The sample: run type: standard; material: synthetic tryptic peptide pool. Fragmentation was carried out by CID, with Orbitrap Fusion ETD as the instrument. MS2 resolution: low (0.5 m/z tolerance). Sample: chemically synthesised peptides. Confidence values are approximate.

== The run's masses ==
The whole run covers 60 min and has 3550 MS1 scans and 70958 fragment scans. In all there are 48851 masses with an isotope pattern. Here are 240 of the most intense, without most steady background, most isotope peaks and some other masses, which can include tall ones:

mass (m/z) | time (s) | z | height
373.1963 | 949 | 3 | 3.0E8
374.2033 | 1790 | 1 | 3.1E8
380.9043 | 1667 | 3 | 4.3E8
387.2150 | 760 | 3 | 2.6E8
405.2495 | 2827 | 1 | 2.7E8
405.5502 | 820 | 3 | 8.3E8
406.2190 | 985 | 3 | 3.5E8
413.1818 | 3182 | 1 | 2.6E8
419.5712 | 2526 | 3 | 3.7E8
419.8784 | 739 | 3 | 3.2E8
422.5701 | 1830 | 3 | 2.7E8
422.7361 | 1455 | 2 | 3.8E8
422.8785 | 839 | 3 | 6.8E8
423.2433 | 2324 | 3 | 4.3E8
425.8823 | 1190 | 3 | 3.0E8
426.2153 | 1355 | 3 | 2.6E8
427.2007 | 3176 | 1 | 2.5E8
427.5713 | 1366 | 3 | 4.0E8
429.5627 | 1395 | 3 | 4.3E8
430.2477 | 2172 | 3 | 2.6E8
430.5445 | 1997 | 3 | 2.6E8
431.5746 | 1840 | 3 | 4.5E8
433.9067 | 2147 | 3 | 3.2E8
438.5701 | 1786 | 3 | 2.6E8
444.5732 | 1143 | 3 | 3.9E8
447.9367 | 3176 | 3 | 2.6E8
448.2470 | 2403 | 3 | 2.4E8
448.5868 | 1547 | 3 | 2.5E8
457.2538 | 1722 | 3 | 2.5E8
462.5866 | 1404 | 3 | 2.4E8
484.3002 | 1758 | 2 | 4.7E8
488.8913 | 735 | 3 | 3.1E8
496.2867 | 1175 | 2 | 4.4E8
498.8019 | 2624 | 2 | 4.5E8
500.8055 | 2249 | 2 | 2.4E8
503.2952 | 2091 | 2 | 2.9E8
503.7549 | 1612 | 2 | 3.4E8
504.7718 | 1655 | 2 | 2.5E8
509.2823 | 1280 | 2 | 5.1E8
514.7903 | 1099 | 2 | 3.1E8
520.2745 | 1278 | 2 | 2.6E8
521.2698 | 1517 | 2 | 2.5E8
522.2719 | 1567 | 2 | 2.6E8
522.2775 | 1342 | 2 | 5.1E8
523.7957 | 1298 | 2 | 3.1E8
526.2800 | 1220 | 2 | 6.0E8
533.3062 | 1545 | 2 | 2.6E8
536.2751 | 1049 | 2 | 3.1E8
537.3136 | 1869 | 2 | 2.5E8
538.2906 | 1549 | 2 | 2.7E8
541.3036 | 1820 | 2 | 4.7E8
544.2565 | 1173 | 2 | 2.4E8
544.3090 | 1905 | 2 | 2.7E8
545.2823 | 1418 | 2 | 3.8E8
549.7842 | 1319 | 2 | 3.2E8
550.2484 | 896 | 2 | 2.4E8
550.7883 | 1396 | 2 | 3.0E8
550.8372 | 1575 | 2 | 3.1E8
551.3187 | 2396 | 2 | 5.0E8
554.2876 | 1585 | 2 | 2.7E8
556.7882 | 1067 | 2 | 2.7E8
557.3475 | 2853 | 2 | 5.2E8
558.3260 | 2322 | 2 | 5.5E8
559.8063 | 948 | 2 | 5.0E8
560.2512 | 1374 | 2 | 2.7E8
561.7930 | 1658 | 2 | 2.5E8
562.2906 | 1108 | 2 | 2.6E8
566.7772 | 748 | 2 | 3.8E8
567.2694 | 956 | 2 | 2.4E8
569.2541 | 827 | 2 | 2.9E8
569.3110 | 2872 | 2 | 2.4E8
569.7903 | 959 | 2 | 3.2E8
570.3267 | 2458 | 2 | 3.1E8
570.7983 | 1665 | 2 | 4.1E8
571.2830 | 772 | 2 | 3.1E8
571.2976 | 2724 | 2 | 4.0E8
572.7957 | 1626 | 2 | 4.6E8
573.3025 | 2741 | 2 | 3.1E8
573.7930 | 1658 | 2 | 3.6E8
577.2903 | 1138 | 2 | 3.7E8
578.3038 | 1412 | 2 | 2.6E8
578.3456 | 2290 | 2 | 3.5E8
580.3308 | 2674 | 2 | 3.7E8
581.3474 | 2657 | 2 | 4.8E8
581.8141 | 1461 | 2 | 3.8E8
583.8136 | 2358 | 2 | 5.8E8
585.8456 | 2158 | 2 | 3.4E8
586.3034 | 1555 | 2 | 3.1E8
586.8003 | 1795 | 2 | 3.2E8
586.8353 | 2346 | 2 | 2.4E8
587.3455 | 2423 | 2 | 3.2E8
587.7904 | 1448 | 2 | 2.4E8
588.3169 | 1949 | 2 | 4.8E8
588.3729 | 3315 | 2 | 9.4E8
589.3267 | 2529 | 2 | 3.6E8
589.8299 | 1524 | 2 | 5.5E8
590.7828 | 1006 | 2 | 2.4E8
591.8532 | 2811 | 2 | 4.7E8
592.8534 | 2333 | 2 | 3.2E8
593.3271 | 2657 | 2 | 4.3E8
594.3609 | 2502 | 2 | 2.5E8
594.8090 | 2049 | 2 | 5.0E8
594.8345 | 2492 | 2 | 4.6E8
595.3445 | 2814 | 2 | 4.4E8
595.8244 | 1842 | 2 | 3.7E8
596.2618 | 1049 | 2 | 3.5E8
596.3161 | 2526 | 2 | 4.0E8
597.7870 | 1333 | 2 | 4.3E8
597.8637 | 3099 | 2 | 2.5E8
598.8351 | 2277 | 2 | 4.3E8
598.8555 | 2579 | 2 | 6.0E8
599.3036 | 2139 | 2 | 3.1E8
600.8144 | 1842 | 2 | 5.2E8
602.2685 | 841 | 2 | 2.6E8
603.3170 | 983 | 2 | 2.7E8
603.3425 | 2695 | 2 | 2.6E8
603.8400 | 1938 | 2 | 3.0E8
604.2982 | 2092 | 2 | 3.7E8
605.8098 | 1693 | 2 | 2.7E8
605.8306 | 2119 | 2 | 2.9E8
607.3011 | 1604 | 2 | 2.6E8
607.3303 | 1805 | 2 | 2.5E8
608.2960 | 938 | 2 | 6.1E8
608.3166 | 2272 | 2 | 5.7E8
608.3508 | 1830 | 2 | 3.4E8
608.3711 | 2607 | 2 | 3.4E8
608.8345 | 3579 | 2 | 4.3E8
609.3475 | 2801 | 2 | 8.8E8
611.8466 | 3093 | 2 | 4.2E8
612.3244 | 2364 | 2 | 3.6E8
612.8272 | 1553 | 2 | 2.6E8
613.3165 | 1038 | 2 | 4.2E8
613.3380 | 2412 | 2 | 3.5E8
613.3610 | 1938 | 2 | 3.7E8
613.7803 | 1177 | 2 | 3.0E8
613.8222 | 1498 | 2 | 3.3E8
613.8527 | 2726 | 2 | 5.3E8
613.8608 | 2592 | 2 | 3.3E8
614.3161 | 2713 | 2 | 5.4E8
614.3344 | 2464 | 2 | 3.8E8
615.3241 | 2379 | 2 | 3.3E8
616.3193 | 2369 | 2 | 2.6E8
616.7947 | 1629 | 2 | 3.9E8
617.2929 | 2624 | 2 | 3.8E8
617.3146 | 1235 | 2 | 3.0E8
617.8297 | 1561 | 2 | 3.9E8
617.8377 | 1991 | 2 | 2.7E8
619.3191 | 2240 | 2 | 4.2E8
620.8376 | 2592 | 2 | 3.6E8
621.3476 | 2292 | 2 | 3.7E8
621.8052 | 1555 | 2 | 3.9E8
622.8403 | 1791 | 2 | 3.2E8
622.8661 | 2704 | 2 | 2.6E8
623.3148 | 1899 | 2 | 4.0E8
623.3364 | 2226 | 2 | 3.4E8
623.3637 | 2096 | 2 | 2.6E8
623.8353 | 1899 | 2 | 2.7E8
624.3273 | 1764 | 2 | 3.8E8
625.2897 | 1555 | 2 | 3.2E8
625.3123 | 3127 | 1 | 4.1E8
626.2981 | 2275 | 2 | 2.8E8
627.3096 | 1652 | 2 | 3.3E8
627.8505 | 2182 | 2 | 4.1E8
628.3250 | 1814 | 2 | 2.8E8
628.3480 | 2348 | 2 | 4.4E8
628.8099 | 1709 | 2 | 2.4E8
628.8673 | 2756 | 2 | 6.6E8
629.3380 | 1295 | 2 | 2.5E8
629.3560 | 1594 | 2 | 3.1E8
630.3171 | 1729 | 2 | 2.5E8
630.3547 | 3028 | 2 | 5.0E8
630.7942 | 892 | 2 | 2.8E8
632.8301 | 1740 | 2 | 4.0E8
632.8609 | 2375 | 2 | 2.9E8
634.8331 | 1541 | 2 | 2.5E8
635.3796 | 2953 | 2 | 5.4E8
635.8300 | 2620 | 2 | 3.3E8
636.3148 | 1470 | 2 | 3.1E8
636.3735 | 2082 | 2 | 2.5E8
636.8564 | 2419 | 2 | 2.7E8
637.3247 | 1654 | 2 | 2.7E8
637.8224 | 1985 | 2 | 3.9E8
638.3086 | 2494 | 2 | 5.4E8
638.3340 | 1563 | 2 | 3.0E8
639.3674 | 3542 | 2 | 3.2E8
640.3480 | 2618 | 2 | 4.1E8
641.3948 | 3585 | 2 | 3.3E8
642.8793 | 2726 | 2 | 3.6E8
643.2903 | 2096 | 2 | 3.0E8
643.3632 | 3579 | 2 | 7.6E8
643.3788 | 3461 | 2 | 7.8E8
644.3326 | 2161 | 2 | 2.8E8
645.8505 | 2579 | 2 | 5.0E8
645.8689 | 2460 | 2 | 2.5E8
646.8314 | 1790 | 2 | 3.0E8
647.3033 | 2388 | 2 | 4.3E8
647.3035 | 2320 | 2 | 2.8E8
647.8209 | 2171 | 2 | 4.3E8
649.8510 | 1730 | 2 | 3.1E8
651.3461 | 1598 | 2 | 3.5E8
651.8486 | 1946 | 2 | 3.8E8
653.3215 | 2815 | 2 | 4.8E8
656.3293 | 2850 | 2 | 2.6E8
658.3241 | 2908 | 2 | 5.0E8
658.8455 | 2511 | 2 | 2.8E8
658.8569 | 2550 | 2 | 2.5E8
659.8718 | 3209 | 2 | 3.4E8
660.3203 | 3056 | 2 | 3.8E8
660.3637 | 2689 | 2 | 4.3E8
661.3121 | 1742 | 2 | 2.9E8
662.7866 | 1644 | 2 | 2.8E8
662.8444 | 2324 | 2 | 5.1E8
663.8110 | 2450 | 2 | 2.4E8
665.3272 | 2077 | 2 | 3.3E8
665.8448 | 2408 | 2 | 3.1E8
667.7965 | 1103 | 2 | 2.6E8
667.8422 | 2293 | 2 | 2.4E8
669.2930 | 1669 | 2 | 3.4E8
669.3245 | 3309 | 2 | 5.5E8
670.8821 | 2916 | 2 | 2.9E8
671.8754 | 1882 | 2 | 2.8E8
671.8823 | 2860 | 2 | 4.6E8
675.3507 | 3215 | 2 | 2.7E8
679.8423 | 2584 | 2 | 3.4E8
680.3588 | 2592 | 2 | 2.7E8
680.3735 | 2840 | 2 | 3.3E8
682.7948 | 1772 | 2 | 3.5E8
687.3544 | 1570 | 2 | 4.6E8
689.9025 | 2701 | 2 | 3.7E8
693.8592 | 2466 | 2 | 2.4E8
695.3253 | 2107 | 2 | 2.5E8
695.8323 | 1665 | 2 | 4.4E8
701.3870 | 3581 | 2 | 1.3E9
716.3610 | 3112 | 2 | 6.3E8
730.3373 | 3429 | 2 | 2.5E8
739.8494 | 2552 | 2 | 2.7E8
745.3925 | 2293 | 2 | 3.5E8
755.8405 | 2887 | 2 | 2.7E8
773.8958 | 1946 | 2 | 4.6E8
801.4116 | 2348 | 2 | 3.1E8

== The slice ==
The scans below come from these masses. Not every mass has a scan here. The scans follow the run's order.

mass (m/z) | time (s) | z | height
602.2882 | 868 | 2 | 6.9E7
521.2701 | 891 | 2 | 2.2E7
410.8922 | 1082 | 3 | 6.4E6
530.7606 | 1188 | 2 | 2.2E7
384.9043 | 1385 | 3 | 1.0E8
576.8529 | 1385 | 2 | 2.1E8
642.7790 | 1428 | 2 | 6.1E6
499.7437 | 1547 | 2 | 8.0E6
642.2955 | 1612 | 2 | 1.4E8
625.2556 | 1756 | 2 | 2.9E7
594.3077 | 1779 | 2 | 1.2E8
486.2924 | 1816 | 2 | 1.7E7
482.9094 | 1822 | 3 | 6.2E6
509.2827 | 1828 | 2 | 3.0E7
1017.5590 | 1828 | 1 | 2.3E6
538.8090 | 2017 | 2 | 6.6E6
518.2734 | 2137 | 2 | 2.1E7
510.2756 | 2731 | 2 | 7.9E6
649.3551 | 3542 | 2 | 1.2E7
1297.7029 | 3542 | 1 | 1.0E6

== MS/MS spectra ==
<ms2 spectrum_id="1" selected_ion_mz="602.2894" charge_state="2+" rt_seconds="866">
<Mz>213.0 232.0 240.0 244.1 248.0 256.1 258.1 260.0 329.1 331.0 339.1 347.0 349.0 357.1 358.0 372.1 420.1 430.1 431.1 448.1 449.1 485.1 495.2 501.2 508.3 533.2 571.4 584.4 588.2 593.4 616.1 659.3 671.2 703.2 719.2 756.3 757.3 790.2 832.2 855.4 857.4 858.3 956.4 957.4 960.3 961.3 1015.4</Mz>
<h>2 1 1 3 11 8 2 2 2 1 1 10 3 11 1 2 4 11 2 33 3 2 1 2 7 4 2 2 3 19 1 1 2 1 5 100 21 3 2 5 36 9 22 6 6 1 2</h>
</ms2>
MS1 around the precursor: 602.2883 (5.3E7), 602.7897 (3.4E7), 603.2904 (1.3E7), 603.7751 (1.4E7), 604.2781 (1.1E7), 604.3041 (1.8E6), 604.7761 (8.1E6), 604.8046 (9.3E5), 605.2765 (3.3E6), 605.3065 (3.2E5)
Proposed peptide: SC(+57.02)VTPASEQPK
Match confidence: firm, 99%
Assigned peaks:
- 244.1: y_2+
- 248.0: b_2+
- 347.0: b_3+
- 372.1: y_3+
- 420.1: a_4+
- 430.1: b_4-H2O+
- 431.1: b_4-H2O+ isotope
- 448.1: b_4+
- 449.1: b_4+ isotope
- 501.2: y_4+
- 593.4: precursor-H2O++
- 703.2: b_7+
- 756.3: y_7+
- 757.3: y_7+ isotope
- 832.2: b_8+
- 857.4: y_8+
- 858.3: y_8+ isotope
- 956.4: y_9+
- 957.4: y_9+ isotope
- 960.3: b_9+
- 961.3: b_9+ isotope

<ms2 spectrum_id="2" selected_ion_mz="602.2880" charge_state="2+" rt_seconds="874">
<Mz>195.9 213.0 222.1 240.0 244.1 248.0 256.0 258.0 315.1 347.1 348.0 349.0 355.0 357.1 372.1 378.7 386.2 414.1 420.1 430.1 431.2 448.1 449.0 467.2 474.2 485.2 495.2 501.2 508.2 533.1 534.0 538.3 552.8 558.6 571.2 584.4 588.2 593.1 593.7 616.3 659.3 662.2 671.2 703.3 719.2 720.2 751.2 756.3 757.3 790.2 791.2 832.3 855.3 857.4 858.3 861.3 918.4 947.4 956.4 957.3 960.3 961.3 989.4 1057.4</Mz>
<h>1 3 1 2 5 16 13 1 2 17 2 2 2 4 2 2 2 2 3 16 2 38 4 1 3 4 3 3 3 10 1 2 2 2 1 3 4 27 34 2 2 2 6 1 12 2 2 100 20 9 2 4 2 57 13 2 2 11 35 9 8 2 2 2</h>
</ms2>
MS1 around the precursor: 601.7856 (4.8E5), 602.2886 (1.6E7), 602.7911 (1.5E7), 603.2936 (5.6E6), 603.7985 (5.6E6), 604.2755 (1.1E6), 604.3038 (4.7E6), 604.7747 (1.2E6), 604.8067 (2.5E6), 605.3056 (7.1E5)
Same precursor as scan 1 and at about the same time. The peaks in common include scan 1's b_8+, b_9+, y_2+, y_3+, y_4+, y_7+, y_8+ and y_9+.
Proposed peptide: SC(+57.02)VTPASEQPK
Match confidence: firm, 99%
Assigned peaks:
- 244.1: y_2+
- 248.0: b_2+
- 347.1: b_3+
- 372.1: y_3+
- 420.1: a_4+
- 430.1: b_4-H2O+
- 431.2: b_4-H2O+ isotope
- 448.1: b_4+
- 449.0: b_4+ isotope
- 501.2: y_4+
- 593.1: precursor-H2O++
- 616.3: b_6+
- 756.3: y_7+
- 757.3: y_7+ isotope
- 832.3: b_8+
- 857.4: y_8+
- 858.3: y_8+ isotope
- 956.4: y_9+
- 957.3: y_9+ isotope
- 960.3: b_9+
- 961.3: b_9+ isotope
- 1057.4: b_10+

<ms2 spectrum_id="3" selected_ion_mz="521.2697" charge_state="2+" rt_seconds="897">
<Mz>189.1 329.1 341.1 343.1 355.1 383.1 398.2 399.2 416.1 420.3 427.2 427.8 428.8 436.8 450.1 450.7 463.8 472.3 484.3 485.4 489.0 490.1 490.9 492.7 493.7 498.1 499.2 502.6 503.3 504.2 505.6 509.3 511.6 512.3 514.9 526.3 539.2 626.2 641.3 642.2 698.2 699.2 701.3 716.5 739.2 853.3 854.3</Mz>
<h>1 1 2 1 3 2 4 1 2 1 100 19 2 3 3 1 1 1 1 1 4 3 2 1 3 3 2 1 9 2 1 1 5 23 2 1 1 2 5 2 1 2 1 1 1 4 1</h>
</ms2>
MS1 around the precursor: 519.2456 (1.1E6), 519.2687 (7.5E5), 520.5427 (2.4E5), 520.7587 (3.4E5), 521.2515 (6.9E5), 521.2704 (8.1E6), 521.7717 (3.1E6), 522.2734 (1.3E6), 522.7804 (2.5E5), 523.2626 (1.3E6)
Proposed peptide: TSPGPVSSPGR
Match confidence: firm, 99%
Assigned peaks:
- 398.2: y_4-H2O+
- 427.2: y_9++
- 503.3: y_5+
- 504.2: y_5+ isotope
- 512.3: precursor-H2O++
- 853.3: y_9+
- 854.3: y_9+ isotope

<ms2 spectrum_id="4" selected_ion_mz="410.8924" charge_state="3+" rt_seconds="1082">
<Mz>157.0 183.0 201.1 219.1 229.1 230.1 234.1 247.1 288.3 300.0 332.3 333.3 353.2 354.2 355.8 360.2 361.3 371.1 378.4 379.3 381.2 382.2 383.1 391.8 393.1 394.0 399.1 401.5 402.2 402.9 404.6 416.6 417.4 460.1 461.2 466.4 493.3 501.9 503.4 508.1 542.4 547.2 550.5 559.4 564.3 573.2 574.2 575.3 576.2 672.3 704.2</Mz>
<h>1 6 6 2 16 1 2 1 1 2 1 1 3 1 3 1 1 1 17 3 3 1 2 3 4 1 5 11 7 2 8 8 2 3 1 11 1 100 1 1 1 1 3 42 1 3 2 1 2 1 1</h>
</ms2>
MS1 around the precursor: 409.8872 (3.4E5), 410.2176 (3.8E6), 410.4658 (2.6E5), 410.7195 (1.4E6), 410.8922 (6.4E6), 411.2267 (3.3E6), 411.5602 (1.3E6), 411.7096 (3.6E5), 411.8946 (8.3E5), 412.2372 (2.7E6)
Proposed peptide: LDAVKQC(+57.02)QIR
Match confidence: firm, 99%
Assigned peaks:
- 201.1: a_2+
- 229.1: b_2+
- 300.0: b_3+
- 381.2: b_4-H2O+
- 416.6: y_6++
- 466.4: y_7++
- 501.9: y_8++
- 559.4: y_9++

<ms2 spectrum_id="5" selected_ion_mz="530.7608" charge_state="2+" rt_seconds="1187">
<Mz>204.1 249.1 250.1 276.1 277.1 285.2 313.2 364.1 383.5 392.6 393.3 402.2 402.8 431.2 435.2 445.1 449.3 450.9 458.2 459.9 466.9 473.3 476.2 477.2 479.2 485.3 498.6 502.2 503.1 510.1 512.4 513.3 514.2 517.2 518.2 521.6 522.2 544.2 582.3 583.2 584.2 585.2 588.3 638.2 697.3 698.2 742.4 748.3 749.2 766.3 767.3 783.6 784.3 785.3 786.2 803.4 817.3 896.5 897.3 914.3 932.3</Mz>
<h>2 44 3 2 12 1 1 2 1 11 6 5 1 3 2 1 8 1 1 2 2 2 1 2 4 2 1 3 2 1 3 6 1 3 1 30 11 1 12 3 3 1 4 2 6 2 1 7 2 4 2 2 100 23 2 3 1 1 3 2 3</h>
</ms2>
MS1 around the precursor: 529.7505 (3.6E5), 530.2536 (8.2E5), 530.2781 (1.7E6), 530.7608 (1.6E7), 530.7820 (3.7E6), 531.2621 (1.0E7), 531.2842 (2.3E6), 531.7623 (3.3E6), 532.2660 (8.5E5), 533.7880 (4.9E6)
Proposed peptide: YISDFC(+57.02)KK
Match confidence: firm, 99%
Assigned peaks:
- 249.1: a_2+
- 277.1: b_2+
- 364.1: b_3+
- 392.6: y_6++
- 479.2: b_4+
- 521.6: precursor-H2O++
- 582.3: y_4+
- 583.2: y_4+ isotope
- 697.3: y_5+
- 698.2: y_5+ isotope
- 766.3: y_6-H2O+
- 784.3: y_6+
- 785.3: y_6+ isotope
- 786.2: b_6+
- 914.3: b_7+

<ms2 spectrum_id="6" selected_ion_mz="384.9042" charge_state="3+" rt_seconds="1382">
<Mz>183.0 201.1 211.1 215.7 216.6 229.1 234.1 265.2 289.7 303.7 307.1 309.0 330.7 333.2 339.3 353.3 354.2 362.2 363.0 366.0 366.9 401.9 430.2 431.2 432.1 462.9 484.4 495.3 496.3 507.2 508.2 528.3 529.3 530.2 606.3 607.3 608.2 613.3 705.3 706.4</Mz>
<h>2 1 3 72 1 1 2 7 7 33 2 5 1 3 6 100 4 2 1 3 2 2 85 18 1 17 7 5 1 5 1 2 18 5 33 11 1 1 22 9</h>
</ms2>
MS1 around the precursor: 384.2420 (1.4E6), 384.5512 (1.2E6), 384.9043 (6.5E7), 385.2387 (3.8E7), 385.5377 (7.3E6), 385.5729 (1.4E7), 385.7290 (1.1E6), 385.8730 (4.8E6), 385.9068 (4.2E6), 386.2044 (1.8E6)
Proposed peptide: EVPKAVVPVSK
Match confidence: firm, 99%
Assigned peaks:
- 211.1: b_2-H2O+
- 215.7: y_4++
- 265.2: y_5++
- 303.7: b_6-H2O++
- 333.2: y_3+
- 353.3: b_7-H2O++
- 430.2: y_4+
- 431.2: y_4+ isotope
- 462.9: y_9++
- 507.2: b_5-H2O+
- 508.2: b_5-H2O+ isotope
- 529.3: y_5+
- 530.2: y_5+ isotope
- 705.3: b_7-H2O+
- 706.4: b_7-H2O+ isotope

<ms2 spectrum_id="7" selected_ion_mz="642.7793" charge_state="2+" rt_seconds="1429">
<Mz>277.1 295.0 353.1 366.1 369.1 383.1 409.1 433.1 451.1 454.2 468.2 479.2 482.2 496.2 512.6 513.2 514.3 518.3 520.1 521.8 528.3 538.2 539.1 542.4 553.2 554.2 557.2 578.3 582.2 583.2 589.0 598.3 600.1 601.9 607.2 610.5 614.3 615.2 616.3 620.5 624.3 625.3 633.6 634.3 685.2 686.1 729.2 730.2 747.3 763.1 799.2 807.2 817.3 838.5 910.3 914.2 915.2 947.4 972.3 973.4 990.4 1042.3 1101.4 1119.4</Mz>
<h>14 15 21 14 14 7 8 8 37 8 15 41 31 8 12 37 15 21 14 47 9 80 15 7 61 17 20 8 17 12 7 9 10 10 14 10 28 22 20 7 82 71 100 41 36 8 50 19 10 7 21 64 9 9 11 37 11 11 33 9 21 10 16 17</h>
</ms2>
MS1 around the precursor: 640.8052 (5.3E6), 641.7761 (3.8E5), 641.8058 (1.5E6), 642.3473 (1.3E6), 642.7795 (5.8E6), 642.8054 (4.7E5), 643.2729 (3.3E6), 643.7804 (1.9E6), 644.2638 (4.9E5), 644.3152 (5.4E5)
Proposed peptide: ELQDNFSREM(+15.99)
Match confidence: firm, 99%
Assigned peaks:
- 295.0: y_2+
- 353.1: b_3-H2O+
- 433.1: y_3-H2O+
- 451.1: y_3+
- 468.2: b_4-H2O+
- 520.1: y_4-H2O+
- 521.8: y_8++
- 538.2: y_4+
- 539.1: y_4+ isotope
- 578.3: y_9++
- 582.2: b_5-H2O+
- 600.1: b_5+
- 633.6: precursor-H2O++
- 685.2: y_5+
- 686.1: y_5+ isotope
- 729.2: b_6-H2O+
- 747.3: b_6+
- 799.2: y_6+
- 817.3: b_7-NH3+
- 914.2: y_7+
- 915.2: y_7+ isotope
- 972.3: b_8-H2O+
- 990.4: b_8+
- 1042.3: y_8+
- 1101.4: b_9-H2O+
- 1119.4: b_9+

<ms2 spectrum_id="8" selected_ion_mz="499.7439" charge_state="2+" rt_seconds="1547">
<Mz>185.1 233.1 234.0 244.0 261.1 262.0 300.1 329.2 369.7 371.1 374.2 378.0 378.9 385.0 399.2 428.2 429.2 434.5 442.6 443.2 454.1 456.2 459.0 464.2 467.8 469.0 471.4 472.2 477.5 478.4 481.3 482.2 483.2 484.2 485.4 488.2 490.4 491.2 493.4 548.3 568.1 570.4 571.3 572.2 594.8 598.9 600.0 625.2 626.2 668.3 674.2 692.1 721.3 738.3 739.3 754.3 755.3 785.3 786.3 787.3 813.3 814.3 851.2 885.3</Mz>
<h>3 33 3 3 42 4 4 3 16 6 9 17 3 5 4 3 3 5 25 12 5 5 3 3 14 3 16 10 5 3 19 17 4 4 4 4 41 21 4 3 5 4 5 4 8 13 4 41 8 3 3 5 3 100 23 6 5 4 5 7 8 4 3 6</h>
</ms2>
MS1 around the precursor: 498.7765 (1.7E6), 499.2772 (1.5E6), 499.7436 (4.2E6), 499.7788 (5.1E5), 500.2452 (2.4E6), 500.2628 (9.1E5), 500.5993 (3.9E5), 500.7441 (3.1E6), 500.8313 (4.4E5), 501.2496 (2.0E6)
Proposed peptide: unidentified

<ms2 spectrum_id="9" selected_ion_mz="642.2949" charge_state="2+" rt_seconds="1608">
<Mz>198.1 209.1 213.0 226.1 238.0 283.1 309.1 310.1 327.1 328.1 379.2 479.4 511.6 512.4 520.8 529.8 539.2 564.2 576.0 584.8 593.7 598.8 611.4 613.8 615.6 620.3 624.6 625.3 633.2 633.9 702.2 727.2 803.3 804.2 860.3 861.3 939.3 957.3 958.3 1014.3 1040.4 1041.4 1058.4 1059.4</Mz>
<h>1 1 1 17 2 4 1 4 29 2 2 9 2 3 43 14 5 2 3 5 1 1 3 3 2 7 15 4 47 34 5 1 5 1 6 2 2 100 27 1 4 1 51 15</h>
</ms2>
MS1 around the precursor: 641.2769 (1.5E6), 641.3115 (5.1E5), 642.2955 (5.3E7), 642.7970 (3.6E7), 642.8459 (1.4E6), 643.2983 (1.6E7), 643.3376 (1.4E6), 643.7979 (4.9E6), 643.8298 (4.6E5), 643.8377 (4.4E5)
Proposed peptide: PQTPGTYC(+57.02)FGR
Match confidence: firm, 99%
Assigned peaks:
- 198.1: a_2+
- 226.1: b_2+
- 309.1: b_3-H2O+
- 310.1: b_3-NH3+
- 327.1: b_3+
- 379.2: y_3+
- 479.4: y_8++
- 520.8: y_9-H2O++
- 529.8: y_9++
- 539.2: y_4+
- 564.2: b_6-H2O+
- 584.8: y_10-H2O++
- 633.2: precursor-H2O++
- 702.2: y_5+
- 727.2: b_7-H2O+
- 803.3: y_6+
- 804.2: y_6+ isotope
- 860.3: y_7+
- 861.3: y_7+ isotope
- 939.3: y_8-H2O+
- 957.3: y_8+
- 958.3: y_8+ isotope
- 1040.4: y_9-H2O+
- 1058.4: y_9+
- 1059.4: y_9+ isotope

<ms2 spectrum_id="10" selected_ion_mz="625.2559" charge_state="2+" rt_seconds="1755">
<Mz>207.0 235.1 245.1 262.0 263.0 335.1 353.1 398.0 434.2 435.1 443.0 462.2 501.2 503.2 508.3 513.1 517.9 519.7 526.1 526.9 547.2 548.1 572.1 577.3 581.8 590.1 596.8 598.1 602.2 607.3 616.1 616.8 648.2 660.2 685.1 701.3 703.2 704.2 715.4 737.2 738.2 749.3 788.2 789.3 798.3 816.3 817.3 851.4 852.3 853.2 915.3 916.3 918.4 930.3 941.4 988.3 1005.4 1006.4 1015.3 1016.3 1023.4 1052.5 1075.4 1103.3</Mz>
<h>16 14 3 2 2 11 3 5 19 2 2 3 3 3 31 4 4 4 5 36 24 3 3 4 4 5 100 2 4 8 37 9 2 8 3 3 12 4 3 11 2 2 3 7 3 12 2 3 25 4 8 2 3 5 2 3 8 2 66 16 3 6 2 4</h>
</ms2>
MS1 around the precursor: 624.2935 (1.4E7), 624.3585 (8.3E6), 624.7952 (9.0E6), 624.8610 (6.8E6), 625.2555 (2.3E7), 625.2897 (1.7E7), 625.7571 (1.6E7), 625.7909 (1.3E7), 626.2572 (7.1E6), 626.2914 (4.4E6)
Proposed peptide: SFYDC(+57.02)DSLDK
Match confidence: firm, 99%
Assigned peaks:
- 207.0: a_2+
- 235.1: b_2+
- 245.1: y_2-NH3+
- 262.0: y_2+
- 398.0: b_3+
- 462.2: y_4+
- 508.3: y_8++
- 513.1: b_4+
- 577.3: y_5+
- 581.8: y_9++
- 616.1: precursor-H2O++
- 737.2: y_6+
- 738.2: y_6+ isotope
- 788.2: b_6+
- 852.3: y_7+
- 853.2: y_7+ isotope
- 988.3: b_8+
- 1015.3: y_8+
- 1016.3: y_8+ isotope
- 1103.3: b_9+

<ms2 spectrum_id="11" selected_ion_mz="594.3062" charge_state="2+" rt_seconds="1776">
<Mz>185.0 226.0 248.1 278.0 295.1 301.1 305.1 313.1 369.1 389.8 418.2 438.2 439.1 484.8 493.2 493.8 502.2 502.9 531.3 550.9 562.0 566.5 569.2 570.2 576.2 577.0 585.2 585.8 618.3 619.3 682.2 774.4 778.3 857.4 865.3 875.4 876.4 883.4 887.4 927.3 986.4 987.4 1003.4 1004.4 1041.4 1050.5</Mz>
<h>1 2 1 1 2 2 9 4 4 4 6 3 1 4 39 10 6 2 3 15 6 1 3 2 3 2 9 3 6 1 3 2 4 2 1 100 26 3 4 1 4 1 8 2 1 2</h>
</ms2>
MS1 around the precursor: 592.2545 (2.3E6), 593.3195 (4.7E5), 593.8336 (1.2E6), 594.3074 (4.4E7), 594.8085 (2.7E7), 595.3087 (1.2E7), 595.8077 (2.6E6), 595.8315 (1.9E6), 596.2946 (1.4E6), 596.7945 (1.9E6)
Proposed peptide: SPQPC(+57.02)SLLGTK
Match confidence: firm, 99%
Assigned peaks:
- 248.1: y_2+
- 305.1: y_3+
- 313.1: b_3+
- 389.8: y_7++
- 418.2: y_4+
- 438.2: y_8++
- 493.2: y_9-H2O++
- 502.2: y_9++
- 531.3: y_5+
- 550.9: y_10++
- 585.2: precursor-H2O++
- 618.3: y_6+
- 619.3: y_6+ isotope
- 778.3: y_7+
- 875.4: y_8+
- 876.4: y_8+ isotope
- 883.4: b_8+
- 986.4: y_9-NH3+
- 987.4: y_9-NH3+ isotope
- 1003.4: y_9+
- 1004.4: y_9+ isotope
- 1041.4: b_10+

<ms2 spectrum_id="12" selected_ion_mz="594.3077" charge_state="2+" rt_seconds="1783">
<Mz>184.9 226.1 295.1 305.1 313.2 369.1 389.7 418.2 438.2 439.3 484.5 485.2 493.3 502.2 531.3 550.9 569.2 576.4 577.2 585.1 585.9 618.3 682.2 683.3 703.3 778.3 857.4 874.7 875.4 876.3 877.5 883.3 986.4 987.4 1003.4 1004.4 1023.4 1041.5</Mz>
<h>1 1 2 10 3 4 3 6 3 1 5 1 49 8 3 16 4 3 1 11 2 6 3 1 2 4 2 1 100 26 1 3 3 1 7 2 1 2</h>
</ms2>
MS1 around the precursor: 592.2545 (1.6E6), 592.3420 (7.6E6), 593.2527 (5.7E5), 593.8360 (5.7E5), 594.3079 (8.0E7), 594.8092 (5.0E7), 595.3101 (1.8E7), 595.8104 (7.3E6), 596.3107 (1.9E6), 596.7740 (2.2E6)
Same precursor as scan 11 and at about the same time. Recurring here: scan 11's y_6+, y_7+, y_7++, y_8+, y_8++, y_9+, y_9++ and y_10++.
Proposed peptide: SPQPC(+57.02)SLLGTK
Match confidence: firm, 99%
Assigned peaks:
- 295.1: b_3-H2O+
- 305.1: y_3+
- 313.2: b_3+
- 389.7: y_7++
- 418.2: y_4+
- 438.2: y_8++
- 493.3: y_9-H2O++
- 502.2: y_9++
- 531.3: y_5+
- 550.9: y_10++
- 585.1: precursor-H2O++
- 618.3: y_6+
- 778.3: y_7+
- 857.4: y_8-H2O+
- 875.4: y_8+
- 876.3: y_8+ isotope
- 883.3: b_8+
- 986.4: y_9-NH3+
- 987.4: y_9-NH3+ isotope
- 1003.4: y_9+
- 1004.4: y_9+ isotope
- 1023.4: b_10-H2O+
- 1041.5: b_10+

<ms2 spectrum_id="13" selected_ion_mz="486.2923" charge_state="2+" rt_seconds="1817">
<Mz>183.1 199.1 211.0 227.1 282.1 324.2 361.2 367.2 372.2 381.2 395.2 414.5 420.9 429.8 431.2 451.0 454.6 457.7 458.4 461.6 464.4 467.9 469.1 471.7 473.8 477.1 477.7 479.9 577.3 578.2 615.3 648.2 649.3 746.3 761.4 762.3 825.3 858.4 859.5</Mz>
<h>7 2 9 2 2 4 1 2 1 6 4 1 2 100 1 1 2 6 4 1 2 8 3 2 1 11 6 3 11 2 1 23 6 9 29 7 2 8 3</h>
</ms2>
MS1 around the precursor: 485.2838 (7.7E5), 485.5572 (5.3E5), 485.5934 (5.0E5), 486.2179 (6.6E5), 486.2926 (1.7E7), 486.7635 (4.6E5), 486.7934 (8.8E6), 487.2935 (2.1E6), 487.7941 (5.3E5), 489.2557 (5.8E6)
Proposed peptide: LPIASETLK
Match confidence: firm, 99%
Assigned peaks:
- 183.1: a_2+
- 211.0: b_2+
- 324.2: b_3+
- 361.2: y_3+
- 367.2: a_4+
- 381.2: y_7++
- 395.2: b_4+
- 429.8: y_8++
- 477.1: precursor-H2O++
- 577.3: y_5+
- 578.2: y_5+ isotope
- 648.2: y_6+
- 649.3: y_6+ isotope
- 761.4: y_7+
- 762.3: y_7+ isotope
- 825.3: b_8+
- 858.4: y_8+
- 859.5: y_8+ isotope

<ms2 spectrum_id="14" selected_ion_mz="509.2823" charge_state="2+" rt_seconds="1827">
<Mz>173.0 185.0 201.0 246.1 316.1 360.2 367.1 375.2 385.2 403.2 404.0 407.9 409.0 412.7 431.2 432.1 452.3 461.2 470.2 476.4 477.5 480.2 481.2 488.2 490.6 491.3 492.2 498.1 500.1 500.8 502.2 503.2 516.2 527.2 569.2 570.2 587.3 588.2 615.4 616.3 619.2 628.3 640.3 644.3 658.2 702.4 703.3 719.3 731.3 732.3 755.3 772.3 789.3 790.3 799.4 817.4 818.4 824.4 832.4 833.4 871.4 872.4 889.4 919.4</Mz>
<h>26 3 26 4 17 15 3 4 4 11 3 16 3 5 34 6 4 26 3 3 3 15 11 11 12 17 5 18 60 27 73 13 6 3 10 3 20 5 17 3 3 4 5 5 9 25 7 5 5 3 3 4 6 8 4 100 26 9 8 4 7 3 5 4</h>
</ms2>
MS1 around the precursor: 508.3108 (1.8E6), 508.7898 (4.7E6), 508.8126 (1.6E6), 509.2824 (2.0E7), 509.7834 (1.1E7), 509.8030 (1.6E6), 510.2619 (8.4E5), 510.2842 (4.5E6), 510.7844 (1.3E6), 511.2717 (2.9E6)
Proposed peptide: SLDSLAANVK
Match confidence: firm, 99%
Assigned peaks:
- 173.0: a_2+
- 201.0: b_2+
- 246.1: y_2+
- 316.1: b_3+
- 360.2: y_3+
- 375.2: a_4+
- 385.2: b_4-H2O+
- 403.2: b_4+
- 404.0: b_4+ isotope
- 431.2: y_4+
- 432.1: y_4+ isotope
- 488.2: a_5+
- 498.1: b_5-H2O+
- 500.1: precursor-H2O++
- 502.2: y_5+
- 503.2: y_5+ isotope
- 516.2: b_5+
- 569.2: b_6-H2O+
- 570.2: b_6-H2O+ isotope
- 587.3: b_6+
- 588.2: b_6+ isotope
- 615.4: y_6+
- 616.3: y_6+ isotope
- 640.3: b_7-H2O+
- 658.2: b_7+
- 702.4: y_7+
- 703.3: y_7+ isotope
- 755.3: b_8-NH3+
- 772.3: b_8+
- 799.4: y_8-H2O+
- 817.4: y_8+
- 818.4: y_8+ isotope
- 871.4: b_9+
- 872.4: b_9+ isotope

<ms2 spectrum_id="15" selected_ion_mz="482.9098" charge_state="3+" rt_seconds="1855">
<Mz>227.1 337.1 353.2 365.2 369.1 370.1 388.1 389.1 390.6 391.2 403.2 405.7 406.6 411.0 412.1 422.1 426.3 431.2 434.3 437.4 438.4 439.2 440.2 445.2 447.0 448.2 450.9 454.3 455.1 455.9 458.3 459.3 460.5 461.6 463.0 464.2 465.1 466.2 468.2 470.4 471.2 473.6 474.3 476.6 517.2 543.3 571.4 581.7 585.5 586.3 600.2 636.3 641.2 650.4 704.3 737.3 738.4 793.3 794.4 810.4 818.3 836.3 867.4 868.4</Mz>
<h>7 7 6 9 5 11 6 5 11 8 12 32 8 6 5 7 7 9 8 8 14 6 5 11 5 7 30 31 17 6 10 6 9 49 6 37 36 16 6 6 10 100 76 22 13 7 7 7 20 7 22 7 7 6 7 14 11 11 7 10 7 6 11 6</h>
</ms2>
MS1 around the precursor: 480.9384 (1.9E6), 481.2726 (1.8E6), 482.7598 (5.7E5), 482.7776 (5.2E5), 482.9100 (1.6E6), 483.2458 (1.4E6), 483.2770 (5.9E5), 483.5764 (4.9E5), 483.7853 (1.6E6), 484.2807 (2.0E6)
Proposed peptide: unknown

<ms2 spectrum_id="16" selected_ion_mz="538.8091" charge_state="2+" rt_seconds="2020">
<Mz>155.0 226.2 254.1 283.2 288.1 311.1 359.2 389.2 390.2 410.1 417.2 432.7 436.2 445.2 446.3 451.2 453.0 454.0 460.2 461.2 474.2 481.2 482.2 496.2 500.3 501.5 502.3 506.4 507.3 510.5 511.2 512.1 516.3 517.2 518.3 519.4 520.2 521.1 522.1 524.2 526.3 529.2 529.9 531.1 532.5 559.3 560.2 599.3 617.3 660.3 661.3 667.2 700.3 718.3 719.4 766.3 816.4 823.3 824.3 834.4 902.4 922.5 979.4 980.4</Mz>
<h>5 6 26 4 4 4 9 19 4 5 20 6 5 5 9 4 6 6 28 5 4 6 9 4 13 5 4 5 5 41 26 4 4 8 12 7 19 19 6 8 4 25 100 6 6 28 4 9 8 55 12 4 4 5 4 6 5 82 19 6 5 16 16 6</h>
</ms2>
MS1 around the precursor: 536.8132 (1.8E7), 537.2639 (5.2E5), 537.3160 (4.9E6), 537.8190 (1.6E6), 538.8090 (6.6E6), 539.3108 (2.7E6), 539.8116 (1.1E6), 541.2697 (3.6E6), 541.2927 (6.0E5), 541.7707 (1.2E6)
Proposed peptide: unidentified

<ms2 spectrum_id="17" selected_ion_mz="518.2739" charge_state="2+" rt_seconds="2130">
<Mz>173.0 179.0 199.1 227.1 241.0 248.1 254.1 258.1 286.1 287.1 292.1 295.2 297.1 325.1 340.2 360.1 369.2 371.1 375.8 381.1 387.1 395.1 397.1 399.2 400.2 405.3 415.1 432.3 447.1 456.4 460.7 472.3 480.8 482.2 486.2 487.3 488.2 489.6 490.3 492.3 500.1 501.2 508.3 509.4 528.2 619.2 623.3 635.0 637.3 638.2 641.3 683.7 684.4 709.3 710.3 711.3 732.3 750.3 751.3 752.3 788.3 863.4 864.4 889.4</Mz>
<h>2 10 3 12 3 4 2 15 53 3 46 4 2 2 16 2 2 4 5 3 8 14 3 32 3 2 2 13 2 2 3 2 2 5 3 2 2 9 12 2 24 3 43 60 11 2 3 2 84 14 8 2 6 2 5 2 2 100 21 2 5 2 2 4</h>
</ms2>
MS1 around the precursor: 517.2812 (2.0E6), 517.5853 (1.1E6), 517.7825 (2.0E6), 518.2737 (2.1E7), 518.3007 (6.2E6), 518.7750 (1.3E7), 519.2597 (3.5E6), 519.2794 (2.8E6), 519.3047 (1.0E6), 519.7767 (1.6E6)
Proposed peptide: DGLLEIM(+15.99)TK
Match confidence: firm, 99%
Assigned peaks:
- 248.1: y_2+
- 258.1: a_3+
- 286.1: b_3+
- 375.8: y_6++
- 381.1: b_4-H2O+
- 395.1: y_3+
- 399.2: b_4+
- 400.2: b_4+ isotope
- 432.3: y_7++
- 490.3: y_4-H2O+
- 508.3: y_4+
- 509.4: precursor-H2O++
- 528.2: b_5+
- 623.3: b_6-H2O+
- 637.3: y_5+
- 638.2: y_5+ isotope
- 641.3: b_6+
- 732.3: y_6-H2O+
- 750.3: y_6+
- 751.3: y_6+ isotope
- 788.3: b_7+
- 889.4: b_8+

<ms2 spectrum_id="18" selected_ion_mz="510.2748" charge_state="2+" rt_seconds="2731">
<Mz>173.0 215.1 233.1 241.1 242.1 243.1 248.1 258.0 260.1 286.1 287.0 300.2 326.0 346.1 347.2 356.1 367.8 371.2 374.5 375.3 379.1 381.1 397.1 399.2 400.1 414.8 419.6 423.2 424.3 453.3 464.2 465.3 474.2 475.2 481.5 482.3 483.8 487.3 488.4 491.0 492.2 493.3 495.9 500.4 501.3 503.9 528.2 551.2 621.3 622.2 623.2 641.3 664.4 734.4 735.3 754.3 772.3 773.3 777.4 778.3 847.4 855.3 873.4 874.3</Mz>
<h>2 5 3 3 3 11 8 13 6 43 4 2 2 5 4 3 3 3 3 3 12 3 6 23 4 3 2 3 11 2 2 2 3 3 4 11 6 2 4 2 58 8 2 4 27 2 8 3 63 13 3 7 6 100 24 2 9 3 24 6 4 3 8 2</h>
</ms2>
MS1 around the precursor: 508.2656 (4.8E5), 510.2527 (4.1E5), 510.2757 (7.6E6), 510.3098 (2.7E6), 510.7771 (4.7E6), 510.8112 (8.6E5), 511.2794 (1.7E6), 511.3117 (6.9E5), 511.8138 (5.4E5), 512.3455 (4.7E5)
Compared with scan 17, the neutral mass is about 16.00 Da lighter. The peaks in common include that scan's b_3+, b_4+, b_5+, b_6+ and y_2+. Shifted by that mass: that scan's b_7+ to 772.3, b_8+ to 873.4, y_3+ to 379.1, y_4+ to 492.2, y_5+ to 621.3.
Proposed peptide: DGLLEIMTK
Match confidence: firm, 99%
Assigned peaks:
- 173.0: b_2+
- 248.1: y_2+
- 258.0: a_3+
- 286.1: b_3+
- 371.2: a_4+
- 379.1: y_3+
- 381.1: b_4-H2O+
- 399.2: b_4+
- 400.1: b_4+ isotope
- 424.3: y_7++
- 474.2: y_4-H2O+
- 475.2: y_4-NH3+
- 492.2: y_4+
- 493.3: y_4+ isotope
- 501.3: precursor-H2O++
- 528.2: b_5+
- 621.3: y_5+
- 622.2: y_5+ isotope
- 641.3: b_6+
- 734.4: y_6+
- 735.3: y_6+ isotope
- 754.3: b_7-H2O+
- 772.3: b_7+
- 773.3: b_7+ isotope
- 847.4: y_7+
- 855.3: b_8-H2O+
- 873.4: b_8+
- 874.3: b_8+ isotope

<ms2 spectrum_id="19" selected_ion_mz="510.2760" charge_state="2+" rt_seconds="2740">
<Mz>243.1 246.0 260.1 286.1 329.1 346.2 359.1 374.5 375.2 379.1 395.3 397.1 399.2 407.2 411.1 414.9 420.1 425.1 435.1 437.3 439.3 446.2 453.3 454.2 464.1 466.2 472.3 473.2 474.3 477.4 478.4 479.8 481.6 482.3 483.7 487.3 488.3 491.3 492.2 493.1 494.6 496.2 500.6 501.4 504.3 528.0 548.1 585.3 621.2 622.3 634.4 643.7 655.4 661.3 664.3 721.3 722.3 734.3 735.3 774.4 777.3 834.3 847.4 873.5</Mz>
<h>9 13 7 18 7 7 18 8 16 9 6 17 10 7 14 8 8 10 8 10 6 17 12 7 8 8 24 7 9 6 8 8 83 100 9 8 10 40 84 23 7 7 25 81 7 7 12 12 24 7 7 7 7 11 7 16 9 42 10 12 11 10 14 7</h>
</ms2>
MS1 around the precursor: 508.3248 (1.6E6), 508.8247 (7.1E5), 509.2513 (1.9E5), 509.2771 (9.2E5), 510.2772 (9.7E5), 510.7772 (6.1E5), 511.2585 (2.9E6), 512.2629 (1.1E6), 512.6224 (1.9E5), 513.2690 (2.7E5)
The same precursor as scan 18 and at about the same time. Shared peaks include scan 18's b_3+, b_4+, b_8+, y_3+, y_4+, y_5+, y_6+ and y_7+.
Proposed peptide: DGLLEIMTK
Match confidence: firm, 99%
Assigned peaks:
- 286.1: b_3+
- 379.1: y_3+
- 399.2: b_4+
- 492.2: y_4+
- 493.1: y_4+ isotope
- 501.4: precursor-H2O++
- 621.2: y_5+
- 622.3: y_5+ isotope
- 734.3: y_6+
- 735.3: y_6+ isotope
- 847.4: y_7+
- 873.5: b_8+

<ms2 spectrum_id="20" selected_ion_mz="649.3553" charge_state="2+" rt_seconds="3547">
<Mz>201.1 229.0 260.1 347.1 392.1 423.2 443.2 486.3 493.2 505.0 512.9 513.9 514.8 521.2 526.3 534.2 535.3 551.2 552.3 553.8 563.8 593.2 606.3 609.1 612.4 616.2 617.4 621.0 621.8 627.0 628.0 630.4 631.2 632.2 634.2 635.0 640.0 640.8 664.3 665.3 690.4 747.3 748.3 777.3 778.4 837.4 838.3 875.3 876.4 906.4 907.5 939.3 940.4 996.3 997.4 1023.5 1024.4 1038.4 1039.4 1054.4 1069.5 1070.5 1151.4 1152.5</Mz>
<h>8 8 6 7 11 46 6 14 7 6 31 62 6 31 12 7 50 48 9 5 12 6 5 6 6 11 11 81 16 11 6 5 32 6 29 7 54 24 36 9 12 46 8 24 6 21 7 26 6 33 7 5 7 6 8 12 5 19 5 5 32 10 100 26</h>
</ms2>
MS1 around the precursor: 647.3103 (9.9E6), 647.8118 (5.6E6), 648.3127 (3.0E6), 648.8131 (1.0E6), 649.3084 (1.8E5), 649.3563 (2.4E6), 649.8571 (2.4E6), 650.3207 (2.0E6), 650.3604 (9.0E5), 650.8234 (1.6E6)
Proposed peptide: IDELYIQYIK
Match confidence: good, 90%
Also possible: IDEYLIQYIK (speculative, 10%)
The order of two neighbouring residues is in doubt.
Assigned peaks (best match):
- 201.1: a_2+
- 229.0: b_2+
- 260.1: y_2+
- 423.2: y_3+
- 443.2: a_4+
- 526.3: y_8-H2O++
- 534.2: y_4-NH3+
- 535.3: y_8++
- 551.2: y_4+
- 552.3: y_4+ isotope
- 606.3: a_5+
- 616.2: b_5-H2O+
- 634.2: b_5+
- 635.0: b_5+ isotope
- 640.0: precursor-H2O++
- 664.3: y_5+
- 665.3: y_5+ isotope
- 747.3: b_6+
- 748.3: b_6+ isotope
- 875.3: b_7+
- 876.4: b_7+ isotope
- 940.4: y_7+
- 1038.4: b_8+
- 1039.4: b_8+ isotope
- 1069.5: y_8+
- 1070.5: y_8+ isotope
- 1151.4: b_9+
- 1152.5: b_9+ isotope

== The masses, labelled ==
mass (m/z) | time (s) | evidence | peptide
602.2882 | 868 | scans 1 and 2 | SC(+57.02)VTPASEQPK
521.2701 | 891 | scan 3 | TSPGPVSSPGR
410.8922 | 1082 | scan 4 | LDAVKQC(+57.02)QIR
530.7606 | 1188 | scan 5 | YISDFC(+57.02)KK
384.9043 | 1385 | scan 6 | EVPKAVVPVSK
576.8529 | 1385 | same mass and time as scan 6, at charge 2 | EVPKAVVPVSK
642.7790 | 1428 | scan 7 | ELQDNFSREM(+15.99)
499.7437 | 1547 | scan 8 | unassigned
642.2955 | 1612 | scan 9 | PQTPGTYC(+57.02)FGR
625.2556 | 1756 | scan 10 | SFYDC(+57.02)DSLDK
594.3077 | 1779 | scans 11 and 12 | SPQPC(+57.02)SLLGTK
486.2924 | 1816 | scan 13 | LPIASETLK
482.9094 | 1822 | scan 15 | unassigned
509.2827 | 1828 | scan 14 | SLDSLAANVK
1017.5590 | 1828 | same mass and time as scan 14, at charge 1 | SLDSLAANVK
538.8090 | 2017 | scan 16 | unassigned
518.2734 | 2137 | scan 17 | DGLLEIM(+15.99)TK
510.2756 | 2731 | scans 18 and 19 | DGLLEIMTK
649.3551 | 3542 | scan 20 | IDELYIQYIK
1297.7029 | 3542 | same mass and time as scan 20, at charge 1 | IDELYIQYIK